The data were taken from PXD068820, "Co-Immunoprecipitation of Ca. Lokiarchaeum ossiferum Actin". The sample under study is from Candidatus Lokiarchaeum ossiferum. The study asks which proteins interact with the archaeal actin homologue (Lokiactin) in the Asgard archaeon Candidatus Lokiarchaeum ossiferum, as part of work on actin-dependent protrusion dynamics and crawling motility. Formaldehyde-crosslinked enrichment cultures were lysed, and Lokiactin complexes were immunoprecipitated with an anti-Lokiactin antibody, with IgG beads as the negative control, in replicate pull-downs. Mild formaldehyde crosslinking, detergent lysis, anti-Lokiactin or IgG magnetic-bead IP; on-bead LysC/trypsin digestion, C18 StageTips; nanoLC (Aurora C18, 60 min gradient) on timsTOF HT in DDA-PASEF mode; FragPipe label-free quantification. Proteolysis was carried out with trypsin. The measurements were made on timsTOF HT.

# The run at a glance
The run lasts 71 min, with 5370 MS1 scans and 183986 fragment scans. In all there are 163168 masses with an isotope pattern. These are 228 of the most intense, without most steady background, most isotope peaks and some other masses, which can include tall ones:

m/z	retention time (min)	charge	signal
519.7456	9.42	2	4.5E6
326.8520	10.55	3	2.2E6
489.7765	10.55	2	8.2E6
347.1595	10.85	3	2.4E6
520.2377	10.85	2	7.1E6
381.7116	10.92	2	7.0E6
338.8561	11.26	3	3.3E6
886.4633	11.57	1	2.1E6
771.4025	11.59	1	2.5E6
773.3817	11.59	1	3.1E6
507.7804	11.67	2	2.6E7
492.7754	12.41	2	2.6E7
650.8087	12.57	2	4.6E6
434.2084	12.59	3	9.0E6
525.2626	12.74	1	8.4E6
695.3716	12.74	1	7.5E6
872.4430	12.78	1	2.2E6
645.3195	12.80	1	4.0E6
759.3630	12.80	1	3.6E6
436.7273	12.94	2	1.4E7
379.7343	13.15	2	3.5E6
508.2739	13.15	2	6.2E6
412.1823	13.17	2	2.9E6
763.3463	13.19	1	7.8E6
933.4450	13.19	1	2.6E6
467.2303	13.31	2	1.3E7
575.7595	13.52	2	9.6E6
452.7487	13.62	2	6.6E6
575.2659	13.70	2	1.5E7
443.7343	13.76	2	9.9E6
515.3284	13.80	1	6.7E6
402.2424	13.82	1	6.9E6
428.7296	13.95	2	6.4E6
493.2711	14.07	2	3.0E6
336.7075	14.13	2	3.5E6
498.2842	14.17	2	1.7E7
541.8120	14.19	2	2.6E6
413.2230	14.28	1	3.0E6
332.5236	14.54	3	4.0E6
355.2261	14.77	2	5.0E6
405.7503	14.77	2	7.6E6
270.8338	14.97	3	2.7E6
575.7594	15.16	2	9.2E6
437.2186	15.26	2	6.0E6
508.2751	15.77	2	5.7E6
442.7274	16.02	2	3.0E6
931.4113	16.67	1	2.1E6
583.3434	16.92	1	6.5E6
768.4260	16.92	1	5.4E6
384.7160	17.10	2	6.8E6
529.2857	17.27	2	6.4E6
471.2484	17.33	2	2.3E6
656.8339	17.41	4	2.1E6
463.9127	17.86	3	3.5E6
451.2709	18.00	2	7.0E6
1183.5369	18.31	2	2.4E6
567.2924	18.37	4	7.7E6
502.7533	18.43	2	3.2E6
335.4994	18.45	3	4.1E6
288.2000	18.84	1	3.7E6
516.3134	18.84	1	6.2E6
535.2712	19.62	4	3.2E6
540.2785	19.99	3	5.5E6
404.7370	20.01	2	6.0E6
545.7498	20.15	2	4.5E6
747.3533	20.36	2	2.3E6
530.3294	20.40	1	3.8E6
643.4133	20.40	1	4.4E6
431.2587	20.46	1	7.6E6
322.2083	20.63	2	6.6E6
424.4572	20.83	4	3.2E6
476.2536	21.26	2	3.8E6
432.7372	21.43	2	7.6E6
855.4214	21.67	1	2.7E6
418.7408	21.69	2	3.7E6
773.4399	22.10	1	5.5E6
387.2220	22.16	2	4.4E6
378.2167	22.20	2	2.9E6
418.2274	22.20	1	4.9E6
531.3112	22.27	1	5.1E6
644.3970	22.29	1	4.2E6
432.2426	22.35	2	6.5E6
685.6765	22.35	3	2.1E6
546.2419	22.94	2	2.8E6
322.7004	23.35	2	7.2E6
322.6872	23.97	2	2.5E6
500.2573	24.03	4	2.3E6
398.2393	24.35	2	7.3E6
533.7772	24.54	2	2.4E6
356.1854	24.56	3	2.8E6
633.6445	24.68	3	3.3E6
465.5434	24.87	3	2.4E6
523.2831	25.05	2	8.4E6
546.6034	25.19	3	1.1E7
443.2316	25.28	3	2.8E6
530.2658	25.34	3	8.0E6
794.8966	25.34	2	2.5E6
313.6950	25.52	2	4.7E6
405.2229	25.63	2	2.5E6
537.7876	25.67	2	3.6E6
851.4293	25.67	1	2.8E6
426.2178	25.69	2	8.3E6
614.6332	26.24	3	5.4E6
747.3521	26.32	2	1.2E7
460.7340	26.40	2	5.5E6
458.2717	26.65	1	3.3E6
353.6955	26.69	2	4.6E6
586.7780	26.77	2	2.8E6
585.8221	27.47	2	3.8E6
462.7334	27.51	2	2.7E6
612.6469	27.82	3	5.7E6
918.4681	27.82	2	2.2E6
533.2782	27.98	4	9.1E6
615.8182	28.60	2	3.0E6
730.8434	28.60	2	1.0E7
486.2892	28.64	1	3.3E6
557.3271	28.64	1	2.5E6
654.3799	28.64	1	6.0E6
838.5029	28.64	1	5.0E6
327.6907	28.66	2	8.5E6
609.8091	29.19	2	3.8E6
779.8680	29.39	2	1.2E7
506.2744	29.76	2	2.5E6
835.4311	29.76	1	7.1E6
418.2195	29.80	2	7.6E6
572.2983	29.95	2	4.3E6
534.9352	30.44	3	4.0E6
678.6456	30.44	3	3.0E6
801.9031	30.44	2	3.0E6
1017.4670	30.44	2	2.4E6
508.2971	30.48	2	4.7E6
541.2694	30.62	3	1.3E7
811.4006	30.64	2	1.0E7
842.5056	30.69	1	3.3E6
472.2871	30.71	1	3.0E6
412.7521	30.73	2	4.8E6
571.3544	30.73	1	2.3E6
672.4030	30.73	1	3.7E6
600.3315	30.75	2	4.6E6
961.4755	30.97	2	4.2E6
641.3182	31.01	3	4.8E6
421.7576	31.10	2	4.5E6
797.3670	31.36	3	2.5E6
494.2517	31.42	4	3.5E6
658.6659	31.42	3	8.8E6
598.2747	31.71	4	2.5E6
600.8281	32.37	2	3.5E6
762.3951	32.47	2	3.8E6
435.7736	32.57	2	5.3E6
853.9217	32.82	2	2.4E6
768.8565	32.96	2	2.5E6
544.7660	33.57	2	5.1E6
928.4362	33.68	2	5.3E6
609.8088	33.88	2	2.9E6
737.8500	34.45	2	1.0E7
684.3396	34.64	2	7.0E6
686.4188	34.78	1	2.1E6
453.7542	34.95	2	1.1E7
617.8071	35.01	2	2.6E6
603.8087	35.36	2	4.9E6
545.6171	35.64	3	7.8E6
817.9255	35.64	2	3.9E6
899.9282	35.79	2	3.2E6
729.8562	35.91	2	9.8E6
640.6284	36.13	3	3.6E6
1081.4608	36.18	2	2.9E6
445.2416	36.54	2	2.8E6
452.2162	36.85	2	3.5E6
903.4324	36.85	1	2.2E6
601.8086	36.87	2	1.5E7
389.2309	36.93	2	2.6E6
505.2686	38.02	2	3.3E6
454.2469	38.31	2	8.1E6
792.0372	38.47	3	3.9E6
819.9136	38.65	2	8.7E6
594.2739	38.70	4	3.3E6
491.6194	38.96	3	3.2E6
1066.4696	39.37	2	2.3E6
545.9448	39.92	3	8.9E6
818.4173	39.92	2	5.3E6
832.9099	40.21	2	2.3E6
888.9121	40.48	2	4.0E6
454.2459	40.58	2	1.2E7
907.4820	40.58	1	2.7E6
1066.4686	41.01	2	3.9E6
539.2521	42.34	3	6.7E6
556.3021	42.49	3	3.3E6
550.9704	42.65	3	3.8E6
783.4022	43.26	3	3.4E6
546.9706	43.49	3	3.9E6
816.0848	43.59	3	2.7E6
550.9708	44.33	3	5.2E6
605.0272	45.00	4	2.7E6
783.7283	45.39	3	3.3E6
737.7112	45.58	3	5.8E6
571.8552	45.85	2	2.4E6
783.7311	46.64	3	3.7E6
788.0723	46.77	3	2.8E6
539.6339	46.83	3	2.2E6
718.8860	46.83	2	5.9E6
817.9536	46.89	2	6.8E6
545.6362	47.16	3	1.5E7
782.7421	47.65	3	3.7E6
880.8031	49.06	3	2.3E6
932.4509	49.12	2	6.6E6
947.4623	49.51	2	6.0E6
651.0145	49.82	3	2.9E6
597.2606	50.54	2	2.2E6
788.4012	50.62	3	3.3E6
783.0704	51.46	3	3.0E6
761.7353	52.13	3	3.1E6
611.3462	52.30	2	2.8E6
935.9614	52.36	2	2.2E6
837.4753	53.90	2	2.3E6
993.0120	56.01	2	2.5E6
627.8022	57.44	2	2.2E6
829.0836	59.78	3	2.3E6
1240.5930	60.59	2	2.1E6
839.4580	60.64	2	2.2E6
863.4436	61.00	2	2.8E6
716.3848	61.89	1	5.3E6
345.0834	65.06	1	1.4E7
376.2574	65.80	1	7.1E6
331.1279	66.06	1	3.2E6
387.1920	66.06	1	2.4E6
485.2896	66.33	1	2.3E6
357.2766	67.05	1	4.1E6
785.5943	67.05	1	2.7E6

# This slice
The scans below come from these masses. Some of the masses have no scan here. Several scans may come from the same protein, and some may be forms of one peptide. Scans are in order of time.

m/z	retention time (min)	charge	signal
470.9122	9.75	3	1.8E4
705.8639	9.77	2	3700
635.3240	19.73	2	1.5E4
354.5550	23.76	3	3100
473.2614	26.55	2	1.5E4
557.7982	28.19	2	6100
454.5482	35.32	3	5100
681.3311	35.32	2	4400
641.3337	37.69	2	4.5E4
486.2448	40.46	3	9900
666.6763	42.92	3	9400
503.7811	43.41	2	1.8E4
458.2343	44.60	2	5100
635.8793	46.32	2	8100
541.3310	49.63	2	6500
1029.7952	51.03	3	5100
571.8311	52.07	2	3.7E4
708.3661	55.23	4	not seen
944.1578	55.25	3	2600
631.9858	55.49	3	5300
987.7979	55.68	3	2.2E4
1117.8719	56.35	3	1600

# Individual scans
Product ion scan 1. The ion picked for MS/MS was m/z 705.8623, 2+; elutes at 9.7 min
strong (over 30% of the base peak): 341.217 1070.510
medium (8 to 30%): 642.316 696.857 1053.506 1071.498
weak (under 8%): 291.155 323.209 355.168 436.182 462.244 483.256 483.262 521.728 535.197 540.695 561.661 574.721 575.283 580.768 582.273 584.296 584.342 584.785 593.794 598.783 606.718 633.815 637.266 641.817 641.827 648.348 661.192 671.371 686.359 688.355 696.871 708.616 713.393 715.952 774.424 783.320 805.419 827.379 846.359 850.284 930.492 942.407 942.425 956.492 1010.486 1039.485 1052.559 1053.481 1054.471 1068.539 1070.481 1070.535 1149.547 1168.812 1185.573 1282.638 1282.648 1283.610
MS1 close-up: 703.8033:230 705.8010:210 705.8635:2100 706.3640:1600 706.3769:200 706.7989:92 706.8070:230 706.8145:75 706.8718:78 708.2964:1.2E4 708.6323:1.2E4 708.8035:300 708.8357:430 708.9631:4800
Assignment: KPQENTEKDPPK
P(correct): 99%
Fragment annotation: y3 = 341.22 | b9 = 1070.51 | prec-H2O 2+ = 696.86 | y3-H2O = 323.21 | y10-NH3 2+ = 584.79 | b10-H2O 2+ = 575.28 | y11 2+ = 641.82 | b4 = 483.26 | b7 = 827.38 | b9-NH3 = 1053.48 | y10 = 1185.57 | y6 = 713.39 | y11 = 1282.64 | y5 = 584.34 | b10-H2O = 1149.55

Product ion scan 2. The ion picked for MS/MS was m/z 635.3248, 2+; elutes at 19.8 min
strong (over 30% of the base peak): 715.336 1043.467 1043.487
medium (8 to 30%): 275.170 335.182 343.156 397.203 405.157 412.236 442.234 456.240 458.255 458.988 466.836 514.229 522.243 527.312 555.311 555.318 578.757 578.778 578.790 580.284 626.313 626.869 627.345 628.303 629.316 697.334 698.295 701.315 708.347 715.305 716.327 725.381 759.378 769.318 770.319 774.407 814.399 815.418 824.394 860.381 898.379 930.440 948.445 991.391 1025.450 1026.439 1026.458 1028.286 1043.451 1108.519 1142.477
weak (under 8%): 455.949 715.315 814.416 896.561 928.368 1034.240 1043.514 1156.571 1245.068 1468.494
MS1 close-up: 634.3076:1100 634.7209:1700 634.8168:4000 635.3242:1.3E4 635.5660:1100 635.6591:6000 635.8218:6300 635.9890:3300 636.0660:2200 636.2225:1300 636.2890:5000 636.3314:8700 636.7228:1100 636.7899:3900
Assignment: LIDNVSTDHQK
P(correct): 99%
Fragment annotation: y6 = 715.34 | y9 = 1043.47 | b5 = 555.31 | y2 = 275.17 | y9 2+ = 522.24 | prec-H2O 2+ = 626.31 | y3 = 412.24 | y10 2+ = 578.78 | y9-NH3 = 1026.46 | y6-H2O = 697.33 | b4 = 456.24 | y7 = 814.40 | b7-H2O = 725.38 | y9-H2O = 1025.45 | y5 = 628.30 | y10 = 1156.57

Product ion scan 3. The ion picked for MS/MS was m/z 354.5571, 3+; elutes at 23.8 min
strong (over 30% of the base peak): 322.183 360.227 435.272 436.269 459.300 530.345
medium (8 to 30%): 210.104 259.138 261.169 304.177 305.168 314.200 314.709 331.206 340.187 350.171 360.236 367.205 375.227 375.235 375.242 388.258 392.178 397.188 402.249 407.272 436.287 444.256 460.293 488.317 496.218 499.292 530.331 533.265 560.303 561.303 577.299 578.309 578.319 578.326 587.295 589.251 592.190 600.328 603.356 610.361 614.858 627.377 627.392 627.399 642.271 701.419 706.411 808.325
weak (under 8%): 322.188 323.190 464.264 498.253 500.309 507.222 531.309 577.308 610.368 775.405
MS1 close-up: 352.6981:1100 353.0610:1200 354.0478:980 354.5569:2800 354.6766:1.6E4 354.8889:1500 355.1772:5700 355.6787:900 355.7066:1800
Assignment: HAILPAVGRK
P(correct): 99%
Fragment annotation: y4 = 459.30 | y5 = 530.35 | b4 = 435.27 | b3-H2O = 304.18 | y6 = 627.39 | y3 = 360.24 | y6 2+ = 314.20 | b6 = 603.36 | b3 = 322.19 | y6-NH3 = 610.37

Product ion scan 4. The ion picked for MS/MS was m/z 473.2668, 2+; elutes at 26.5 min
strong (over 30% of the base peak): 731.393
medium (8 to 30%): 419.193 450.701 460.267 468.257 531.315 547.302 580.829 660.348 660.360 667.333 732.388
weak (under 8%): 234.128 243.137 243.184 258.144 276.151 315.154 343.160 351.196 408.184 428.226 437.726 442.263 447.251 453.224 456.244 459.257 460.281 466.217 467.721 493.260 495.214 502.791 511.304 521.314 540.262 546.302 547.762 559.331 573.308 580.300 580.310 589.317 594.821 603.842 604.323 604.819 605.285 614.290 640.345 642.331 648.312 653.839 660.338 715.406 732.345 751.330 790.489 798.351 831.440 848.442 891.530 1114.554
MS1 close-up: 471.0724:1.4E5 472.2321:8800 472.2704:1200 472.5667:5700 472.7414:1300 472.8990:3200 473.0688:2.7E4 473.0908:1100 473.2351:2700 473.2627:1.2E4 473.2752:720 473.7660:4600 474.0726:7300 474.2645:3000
Assignment: TLAEAAIEK
P(correct): 90%
Fragment annotation: y7 = 731.39 | y5 = 531.32 | y6 = 660.36 | y4 = 460.28 | y4-H2O = 442.26 | y2-H2O = 258.14 | y2 = 276.15 | internal AEAA = 343.16

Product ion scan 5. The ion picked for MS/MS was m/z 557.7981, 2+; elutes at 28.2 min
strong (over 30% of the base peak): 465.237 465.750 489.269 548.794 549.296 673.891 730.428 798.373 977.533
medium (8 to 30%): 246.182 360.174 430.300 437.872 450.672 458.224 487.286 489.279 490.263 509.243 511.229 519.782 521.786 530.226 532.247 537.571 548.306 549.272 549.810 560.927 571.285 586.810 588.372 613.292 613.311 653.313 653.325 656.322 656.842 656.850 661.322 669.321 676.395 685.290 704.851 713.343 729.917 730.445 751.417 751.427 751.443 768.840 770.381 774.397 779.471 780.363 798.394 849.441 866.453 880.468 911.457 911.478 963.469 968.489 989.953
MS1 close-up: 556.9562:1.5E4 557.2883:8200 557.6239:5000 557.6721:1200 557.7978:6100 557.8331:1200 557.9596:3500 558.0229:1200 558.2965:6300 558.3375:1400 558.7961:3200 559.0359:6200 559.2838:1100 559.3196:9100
Assignment: HPEYGTLIGK
P(correct): 99%
Fragment annotation: prec-NH3 2+ = 549.30 | y9 = 977.53 | b7 = 798.37 | prec-H2O 2+ = 548.79 | y9 2+ = 489.27 | b8 = 911.46 | b6 = 685.29 | a7 = 770.38 | y4 = 430.30 | y7 = 751.44 | y6 = 588.37 | y8 = 880.47 | b7-H2O = 780.36 | internal PEYGTL = 661.32 | b9 = 968.49

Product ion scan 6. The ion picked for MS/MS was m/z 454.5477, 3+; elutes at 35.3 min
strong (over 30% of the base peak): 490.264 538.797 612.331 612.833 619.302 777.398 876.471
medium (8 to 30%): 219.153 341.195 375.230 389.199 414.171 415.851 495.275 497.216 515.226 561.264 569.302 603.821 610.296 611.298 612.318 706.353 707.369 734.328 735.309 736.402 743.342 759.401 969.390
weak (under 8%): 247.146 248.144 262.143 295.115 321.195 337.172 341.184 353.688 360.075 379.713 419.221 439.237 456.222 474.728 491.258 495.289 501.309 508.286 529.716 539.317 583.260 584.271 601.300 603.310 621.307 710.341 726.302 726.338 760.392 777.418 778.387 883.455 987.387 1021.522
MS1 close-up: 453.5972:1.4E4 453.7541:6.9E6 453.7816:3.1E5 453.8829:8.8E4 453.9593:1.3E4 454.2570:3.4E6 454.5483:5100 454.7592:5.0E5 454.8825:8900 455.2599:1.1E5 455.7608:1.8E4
Assignment: EHFTLDEDLSR
P(correct): 99%
Fragment annotation: y5 = 619.30 | y4 = 490.26 | b4-H2O = 497.22 | y6 = 734.33 | b4 = 515.23 | y3 = 375.23 | b3 = 414.17 | b6 = 743.34 | b8-H2O = 969.39 | b5-H2O = 610.30 | y5-H2O = 601.30 | b8 = 987.39 | y8 2+ = 474.73

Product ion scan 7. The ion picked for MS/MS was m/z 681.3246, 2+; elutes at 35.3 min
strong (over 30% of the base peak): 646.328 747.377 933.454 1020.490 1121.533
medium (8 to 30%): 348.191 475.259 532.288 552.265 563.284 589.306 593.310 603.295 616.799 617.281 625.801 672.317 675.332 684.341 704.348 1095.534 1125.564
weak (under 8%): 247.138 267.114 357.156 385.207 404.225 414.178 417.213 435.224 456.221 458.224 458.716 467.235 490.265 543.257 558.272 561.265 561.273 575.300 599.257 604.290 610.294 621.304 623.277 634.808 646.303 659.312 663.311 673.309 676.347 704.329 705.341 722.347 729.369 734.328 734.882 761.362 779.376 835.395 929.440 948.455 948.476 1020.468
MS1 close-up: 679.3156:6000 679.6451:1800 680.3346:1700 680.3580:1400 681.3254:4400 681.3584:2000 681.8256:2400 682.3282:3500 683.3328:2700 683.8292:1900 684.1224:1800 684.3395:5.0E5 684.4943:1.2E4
The same neutral mass as scan 6, in a different charge state and at about the same time. The peaks in common include that scan's b3, y4 and y6.
Assignment: EHFTLDEDLSR
P(correct): 90%
Fragment annotation: prec-H2O 2+ = 672.32 | y9 = 1095.53 | y10 2+ = 616.80 | y8 = 948.46 | b3 = 414.18 | y6 = 734.33 | b2 = 267.11 | y4 = 490.27 | b5-H2O = 610.29

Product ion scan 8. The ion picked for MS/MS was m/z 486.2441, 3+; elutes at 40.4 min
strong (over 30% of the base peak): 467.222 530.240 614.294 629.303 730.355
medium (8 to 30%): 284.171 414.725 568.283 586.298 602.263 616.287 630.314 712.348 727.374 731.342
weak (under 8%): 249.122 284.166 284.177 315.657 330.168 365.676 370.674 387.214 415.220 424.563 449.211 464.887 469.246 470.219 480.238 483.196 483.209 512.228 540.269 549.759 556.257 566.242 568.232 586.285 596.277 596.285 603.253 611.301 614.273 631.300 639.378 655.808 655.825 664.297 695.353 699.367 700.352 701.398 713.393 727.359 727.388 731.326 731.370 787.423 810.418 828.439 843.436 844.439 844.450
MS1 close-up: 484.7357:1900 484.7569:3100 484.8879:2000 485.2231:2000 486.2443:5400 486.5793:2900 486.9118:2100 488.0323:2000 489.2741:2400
Assignment: HSLEFITVMDHK
P(correct): 99%
Fragment annotation: b5 = 614.29 | y6 = 730.36 | b4 = 467.22 | y5 = 629.30 | y4 = 530.24 | a5 = 586.30 | b6 = 727.37 | y2 = 284.17 | y6-H2O = 712.35 | b7-H2O = 810.42 | b5-H2O = 596.29 | y4-H2O = 512.23 | y7 isotope = 844.44 | y7 = 843.44 | y6 2+ = 365.68 | b4-H2O = 449.21 | prec-H2O 3+ = 480.24 | y5-H2O = 611.30 | b11 2+ = 655.81 | b7 = 828.44

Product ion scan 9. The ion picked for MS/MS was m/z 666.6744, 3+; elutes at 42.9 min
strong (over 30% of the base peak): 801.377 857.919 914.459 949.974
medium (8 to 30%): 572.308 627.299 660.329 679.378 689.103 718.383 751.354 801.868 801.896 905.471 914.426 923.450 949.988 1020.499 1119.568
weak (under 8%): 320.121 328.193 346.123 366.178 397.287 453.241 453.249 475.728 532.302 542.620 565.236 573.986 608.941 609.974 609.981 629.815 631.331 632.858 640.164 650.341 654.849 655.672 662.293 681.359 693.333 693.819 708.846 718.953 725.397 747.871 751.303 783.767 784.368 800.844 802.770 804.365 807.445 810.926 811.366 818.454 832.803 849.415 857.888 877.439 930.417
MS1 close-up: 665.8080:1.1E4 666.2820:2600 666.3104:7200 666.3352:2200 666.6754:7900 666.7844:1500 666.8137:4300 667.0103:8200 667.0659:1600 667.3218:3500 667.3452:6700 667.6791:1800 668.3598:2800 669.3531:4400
Assignment: VAIITDEHVDPEFGTGAVK
P(correct): 99%
Fragment annotation: y17 2+ = 914.46 | y15 2+ = 801.38 | y16 2+ = 857.92 | y18 2+ = 949.97 | y9 = 905.47 | y11 = 1119.57 | b12 2+ = 660.33 | y7 = 679.38 | y10 = 1020.50 | y17 3+ = 609.97 | y13 2+ = 693.33 | y9 2+ = 453.24 | internal TDE = 346.12 | internal EHV = 366.18

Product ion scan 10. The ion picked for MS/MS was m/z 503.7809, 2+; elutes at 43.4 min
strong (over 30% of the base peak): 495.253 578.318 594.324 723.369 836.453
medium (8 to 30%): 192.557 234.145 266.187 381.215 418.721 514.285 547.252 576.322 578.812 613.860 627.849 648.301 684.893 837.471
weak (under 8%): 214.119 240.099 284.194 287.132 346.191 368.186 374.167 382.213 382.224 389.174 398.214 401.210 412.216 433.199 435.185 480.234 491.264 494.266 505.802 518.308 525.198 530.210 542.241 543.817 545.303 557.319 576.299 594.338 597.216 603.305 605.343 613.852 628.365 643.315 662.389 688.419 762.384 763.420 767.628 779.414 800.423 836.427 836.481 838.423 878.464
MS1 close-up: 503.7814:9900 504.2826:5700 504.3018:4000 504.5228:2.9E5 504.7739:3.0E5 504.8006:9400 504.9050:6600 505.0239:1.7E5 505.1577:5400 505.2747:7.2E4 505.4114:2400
Assignment: GILEVNFSK
P(correct): 99%
Fragment annotation: y6 = 723.37 | y7 = 836.45 | y5 = 594.32 | y4 = 495.25 | y5-H2O = 576.32 | y3 = 381.22 | b3-H2O = 266.19 | y7 2+ = 418.72 | y2 = 234.15 | b3 = 284.19 | internal VN = 214.12

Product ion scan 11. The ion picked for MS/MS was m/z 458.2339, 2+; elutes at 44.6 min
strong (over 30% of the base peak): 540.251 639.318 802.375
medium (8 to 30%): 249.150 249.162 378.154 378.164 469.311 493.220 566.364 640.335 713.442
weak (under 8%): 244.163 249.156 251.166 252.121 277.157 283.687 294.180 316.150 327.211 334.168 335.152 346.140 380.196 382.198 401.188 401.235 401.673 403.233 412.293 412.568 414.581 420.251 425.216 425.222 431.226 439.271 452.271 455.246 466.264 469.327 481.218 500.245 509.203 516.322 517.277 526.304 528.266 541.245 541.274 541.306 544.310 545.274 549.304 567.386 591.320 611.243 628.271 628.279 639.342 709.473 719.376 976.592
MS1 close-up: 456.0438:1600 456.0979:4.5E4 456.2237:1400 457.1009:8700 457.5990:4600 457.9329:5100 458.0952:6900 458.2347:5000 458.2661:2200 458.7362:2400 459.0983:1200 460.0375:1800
Assignment: LYVDMFK
P(correct): 85%
Fragment annotation: y5 = 639.32 | y6 = 802.38 | y4 = 540.25 | a2 = 249.16 | internal YVD = 378.16 | b2 = 277.16 | y3 = 425.22 | y2 = 294.18

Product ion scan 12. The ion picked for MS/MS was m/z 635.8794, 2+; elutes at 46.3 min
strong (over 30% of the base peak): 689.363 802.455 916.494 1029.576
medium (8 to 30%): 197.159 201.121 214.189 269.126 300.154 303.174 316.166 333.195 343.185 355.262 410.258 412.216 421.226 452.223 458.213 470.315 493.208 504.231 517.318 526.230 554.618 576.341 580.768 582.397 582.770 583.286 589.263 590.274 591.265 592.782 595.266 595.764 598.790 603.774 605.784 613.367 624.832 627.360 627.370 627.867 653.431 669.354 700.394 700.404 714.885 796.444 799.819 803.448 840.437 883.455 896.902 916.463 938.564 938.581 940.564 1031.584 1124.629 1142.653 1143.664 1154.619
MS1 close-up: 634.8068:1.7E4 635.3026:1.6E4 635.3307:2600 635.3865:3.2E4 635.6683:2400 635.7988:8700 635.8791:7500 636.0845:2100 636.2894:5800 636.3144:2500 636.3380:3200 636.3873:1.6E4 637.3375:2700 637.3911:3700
Assignment: KIINIGDAIWK
P(correct): 99%
Fragment annotation: y9 = 1029.58 | y6 = 689.36 | y8 = 916.49 | y7 = 802.46 | y2 = 333.20 | b9 = 938.56 | y4 = 517.32 | prec-NH3 2+ = 627.37 | y10 = 1142.65 | b5 = 582.40 | a2 = 214.19 | b10 = 1124.63 | internal DAI = 300.15 | y2-NH3 = 316.17

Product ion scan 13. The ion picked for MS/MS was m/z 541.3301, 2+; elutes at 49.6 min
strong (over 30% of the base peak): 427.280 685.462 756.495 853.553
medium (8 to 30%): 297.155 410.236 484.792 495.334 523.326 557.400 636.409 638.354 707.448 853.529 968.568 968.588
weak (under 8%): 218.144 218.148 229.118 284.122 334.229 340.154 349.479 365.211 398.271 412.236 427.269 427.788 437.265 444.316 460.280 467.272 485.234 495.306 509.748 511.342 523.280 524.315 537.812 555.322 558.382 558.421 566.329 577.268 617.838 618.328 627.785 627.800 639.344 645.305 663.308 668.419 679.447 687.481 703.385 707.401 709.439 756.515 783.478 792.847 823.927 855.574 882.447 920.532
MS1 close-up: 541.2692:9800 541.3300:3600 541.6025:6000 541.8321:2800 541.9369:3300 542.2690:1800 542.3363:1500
Assignment: IDPAQLLIAK
P(correct): 99%
Fragment annotation: y8 2+ = 427.28 | y8 = 853.55 | y7 = 756.50 | y6 = 685.46 | internal PAQLL = 523.33 | y9 = 968.57 | y5 = 557.40 | internal PAQ = 297.16 | b6 = 638.35 | y9 2+ = 484.79 | internal PAQLLI = 636.41 | internal DPA = 284.12 | y4 = 444.32 | b2 = 229.12 | y2 = 218.15

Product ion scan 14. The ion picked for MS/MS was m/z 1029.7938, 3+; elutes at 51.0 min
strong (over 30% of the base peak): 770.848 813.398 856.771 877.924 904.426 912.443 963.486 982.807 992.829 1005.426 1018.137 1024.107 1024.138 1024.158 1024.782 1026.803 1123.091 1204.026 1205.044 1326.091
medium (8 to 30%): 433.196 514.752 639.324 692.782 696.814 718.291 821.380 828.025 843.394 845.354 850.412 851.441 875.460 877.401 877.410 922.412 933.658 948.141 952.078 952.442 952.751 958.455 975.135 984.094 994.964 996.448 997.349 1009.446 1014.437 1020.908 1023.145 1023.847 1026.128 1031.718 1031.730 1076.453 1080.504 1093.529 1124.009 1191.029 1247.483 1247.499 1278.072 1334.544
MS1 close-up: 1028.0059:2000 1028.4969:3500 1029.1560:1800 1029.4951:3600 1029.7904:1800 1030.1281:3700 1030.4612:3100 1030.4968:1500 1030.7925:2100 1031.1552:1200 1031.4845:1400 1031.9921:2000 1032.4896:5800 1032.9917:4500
Assignment: SFYGGLDVVKDDENLTSQDYC(cam)TFEER
P(correct): 60%
Fragment annotation: b21 2+ = 1204.03 | prec-NH3 3+ = 1024.11 | b8-H2O = 821.38 | y3 = 433.20 | y9 = 1247.50 | b20 2+ = 1124.01 | b16 2+ = 877.41 | y10 = 1334.54 | y11 2+ = 718.29

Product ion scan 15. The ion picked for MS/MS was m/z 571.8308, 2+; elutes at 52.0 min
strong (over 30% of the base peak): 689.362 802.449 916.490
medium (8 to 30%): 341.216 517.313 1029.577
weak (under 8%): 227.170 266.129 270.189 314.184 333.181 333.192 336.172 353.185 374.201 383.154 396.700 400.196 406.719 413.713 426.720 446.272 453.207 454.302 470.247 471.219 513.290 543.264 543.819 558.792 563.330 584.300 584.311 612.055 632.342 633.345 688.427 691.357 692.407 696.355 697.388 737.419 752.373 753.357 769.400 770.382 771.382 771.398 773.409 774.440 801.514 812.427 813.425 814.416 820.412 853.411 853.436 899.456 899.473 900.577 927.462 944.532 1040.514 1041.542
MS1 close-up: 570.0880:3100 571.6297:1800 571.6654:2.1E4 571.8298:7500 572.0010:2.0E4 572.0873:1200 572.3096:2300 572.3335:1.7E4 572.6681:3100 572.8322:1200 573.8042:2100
Relative to scan 12, this peptide measures about 128.10 Da lighter. The peaks in common include that scan's y2, y4, y6, y7, y8 and y9. Moved by the same mass: that scan's b5 to 454.30 (b4 here).
Assignment: IINIGDAIWK
P(correct): 99%
Fragment annotation: y8 = 916.49 | y6 = 689.36 | y7 = 802.45 | b3 = 341.22 | y9 = 1029.58 | y4 = 517.31 | b7 = 697.39 | y2 = 333.19 | y8-NH3 = 899.46 | y3 = 446.27 | b4 = 454.30 | y5 = 632.34

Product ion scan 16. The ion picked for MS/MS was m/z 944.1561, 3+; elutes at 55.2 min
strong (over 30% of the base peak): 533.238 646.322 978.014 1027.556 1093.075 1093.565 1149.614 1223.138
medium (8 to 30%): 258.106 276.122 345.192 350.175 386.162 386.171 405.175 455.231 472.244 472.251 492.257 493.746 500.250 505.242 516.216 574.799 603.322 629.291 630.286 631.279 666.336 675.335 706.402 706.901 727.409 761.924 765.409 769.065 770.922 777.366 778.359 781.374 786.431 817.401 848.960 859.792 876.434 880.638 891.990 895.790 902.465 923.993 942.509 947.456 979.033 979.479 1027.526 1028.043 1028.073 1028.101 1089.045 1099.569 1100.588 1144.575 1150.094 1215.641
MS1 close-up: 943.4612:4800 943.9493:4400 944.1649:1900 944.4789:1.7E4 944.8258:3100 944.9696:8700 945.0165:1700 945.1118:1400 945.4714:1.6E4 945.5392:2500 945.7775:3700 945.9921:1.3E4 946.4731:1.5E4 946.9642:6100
Assignment: GAEQFIMVATSRPETLLGDSAIATHSK
P(correct): 90%
Fragment annotation: y22 2+ = 1149.61 | y19 2+ = 978.01 | y21 2+ = 1093.08 | b5 = 533.24 | y23 2+ = 1223.14 | y20 2+ = 1027.56 | b6 = 646.32 | b3 = 258.11 | b7 = 777.37 | b8 = 876.43 | b4 = 386.17 | y7 = 727.41 | b9 = 947.46 | y11 = 1099.57 | y4 = 472.25 | a5 = 505.24 | internal EQF = 405.18 | y10 2+ = 493.75 | b5-NH3 = 516.22 | b6-NH3 = 629.29 | y4-NH3 = 455.23 | y18 2+ = 942.51 | b22 2+ = 1144.58

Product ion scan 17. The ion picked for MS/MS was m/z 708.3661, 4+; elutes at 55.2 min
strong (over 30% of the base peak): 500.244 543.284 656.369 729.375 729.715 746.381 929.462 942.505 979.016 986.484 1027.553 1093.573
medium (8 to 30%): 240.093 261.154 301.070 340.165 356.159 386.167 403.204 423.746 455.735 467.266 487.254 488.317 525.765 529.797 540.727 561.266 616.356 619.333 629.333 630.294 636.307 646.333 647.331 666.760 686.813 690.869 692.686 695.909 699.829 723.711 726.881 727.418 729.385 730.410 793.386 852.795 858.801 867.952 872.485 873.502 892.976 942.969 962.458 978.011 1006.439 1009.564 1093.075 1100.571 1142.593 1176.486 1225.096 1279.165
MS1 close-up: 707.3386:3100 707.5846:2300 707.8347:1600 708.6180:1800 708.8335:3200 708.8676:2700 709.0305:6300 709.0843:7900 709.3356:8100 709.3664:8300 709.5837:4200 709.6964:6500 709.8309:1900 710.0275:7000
Same neutral mass as scan 16, at another charge and at about the same time. Shared peaks include scan 16's b4, y7, y18 2+, y19 2+, y20 2+ and y21 2+.
Assignment: GAEQFIMVATSRPETLLGDSAIATHSK
P(correct): 90%
Fragment annotation: y5 = 543.28 | y6 = 656.37 | y20 2+ = 1027.55 | y9 = 929.46 | y10 = 986.48 | y18 2+ = 942.51 | b4 = 386.17 | y19 2+ = 978.01 | b18-NH3 2+ = 942.97 | b12 2+ = 646.33 | y7 = 727.42 | y21 2+ = 1093.08

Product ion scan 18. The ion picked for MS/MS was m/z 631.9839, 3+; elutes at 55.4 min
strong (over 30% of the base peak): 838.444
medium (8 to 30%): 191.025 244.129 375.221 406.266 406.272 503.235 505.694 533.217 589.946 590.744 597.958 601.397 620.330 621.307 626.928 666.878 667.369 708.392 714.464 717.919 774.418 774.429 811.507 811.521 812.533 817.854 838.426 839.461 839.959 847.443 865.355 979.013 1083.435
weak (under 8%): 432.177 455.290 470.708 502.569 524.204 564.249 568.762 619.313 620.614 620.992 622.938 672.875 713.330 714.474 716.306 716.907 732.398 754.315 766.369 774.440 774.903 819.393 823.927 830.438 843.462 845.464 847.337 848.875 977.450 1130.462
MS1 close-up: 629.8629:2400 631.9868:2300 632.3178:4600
Assignment: SMEDVDKYDPLLIIDK
P(correct): 90%
Fragment annotation: y14 2+ = 838.44 | y11 2+ = 666.88 | y5 = 601.40 | y7 = 811.52 | b9 = 1083.44 | b9-H2O 2+ = 533.22 | y3 = 375.22 | y7 2+ = 406.27 | b10 2+ = 590.74 | y2-H2O = 244.13 | y6 = 714.47

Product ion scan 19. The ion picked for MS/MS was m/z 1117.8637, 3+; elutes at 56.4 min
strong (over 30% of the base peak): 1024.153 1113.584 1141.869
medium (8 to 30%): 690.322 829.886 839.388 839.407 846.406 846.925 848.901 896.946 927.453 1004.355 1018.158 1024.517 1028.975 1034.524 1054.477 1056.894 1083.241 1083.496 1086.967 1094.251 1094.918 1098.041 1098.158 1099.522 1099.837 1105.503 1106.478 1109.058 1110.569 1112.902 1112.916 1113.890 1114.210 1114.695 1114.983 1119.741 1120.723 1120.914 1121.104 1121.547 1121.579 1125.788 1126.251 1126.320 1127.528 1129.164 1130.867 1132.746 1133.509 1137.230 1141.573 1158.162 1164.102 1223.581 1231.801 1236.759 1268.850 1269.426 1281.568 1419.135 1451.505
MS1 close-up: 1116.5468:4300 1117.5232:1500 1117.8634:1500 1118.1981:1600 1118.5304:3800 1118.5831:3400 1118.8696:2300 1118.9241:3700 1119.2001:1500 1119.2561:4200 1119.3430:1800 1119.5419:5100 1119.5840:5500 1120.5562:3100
Assignment: not identified

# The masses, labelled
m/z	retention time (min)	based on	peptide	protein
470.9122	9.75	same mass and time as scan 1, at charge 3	KPQENTEKDPPK	SHSP domain-containing protein (A0ABY6HP02)
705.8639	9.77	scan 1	KPQENTEKDPPK	SHSP domain-containing protein (A0ABY6HP02)
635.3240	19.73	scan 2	LIDNVSTDHQK	GTP-binding protein (A0ABY6HKA3)
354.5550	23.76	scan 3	HAILPAVGRK	Valine--tRNA ligase (A0ABY6HSJ9)
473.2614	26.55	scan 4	TLAEAAIEK	Valine--tRNA ligase (A0ABY6HSJ9)
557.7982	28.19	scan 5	HPEYGTLIGK	Valine--tRNA ligase (A0ABY6HSJ9)
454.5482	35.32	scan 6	EHFTLDEDLSR	Valine--tRNA ligase (A0ABY6HSJ9)
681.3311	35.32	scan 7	EHFTLDEDLSR	Valine--tRNA ligase (A0ABY6HSJ9)
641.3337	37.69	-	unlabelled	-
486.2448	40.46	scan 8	HSLEFITVMDHK	Valine--tRNA ligase (A0ABY6HSJ9)
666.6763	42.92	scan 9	VAIITDEHVDPEFGTGAVK	Valine--tRNA ligase (A0ABY6HSJ9)
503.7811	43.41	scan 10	GILEVNFSK	SHSP domain-containing protein (A0ABY6HP02)
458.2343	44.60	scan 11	LYVDMFK	GTP-binding protein (A0ABY6HKA3)
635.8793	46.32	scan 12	KIINIGDAIWK	SHSP domain-containing protein (A0ABY6HP02)
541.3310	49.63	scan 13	IDPAQLLIAK	Valine--tRNA ligase (A0ABY6HSJ9)
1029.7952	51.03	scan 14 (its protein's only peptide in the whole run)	SFYGGLDVVKDDENLTSQDYC(cam)TFEER (uncertain)	Ribulose bisphosphate carboxylase large chain (A0ABY6HV16), if the peptide is right (rests on one peptide)
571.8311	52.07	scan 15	IINIGDAIWK	SHSP domain-containing protein (A0ABY6HP02)
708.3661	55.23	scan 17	GAEQFIMVATSRPETLLGDSAIATHSK	Valine--tRNA ligase (A0ABY6HSJ9)
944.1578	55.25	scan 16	GAEQFIMVATSRPETLLGDSAIATHSK	Valine--tRNA ligase (A0ABY6HSJ9)
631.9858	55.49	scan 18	SMEDVDKYDPLLIIDK	Valine--tRNA ligase (A0ABY6HSJ9)
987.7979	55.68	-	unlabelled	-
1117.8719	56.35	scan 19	unlabelled	-

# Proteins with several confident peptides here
- Scans 1, 10, 12 and 15: 4 peptides of SHSP domain-containing protein (NEF87_001540, A0ABY6HP02). These scans cover residues 66-77, 80-90 and 115-123 of its 135 residues.
- Scans 2 and 11: 2 peptides of GTP-binding protein (NEF87_000136, A0ABY6HKA3). These scans cover residues 193-210 of its 365 residues.
- Scans 3, 4, 5, 6, 7, 8, 9, 13, 16, 17 and 18: 9 peptides of Valine--tRNA ligase (NEF87_001829, A0ABY6HSJ9). These scans cover residues 151-161, 235-300, 316-327, 394-402, 560-575 and 817-826 of its 917 residues.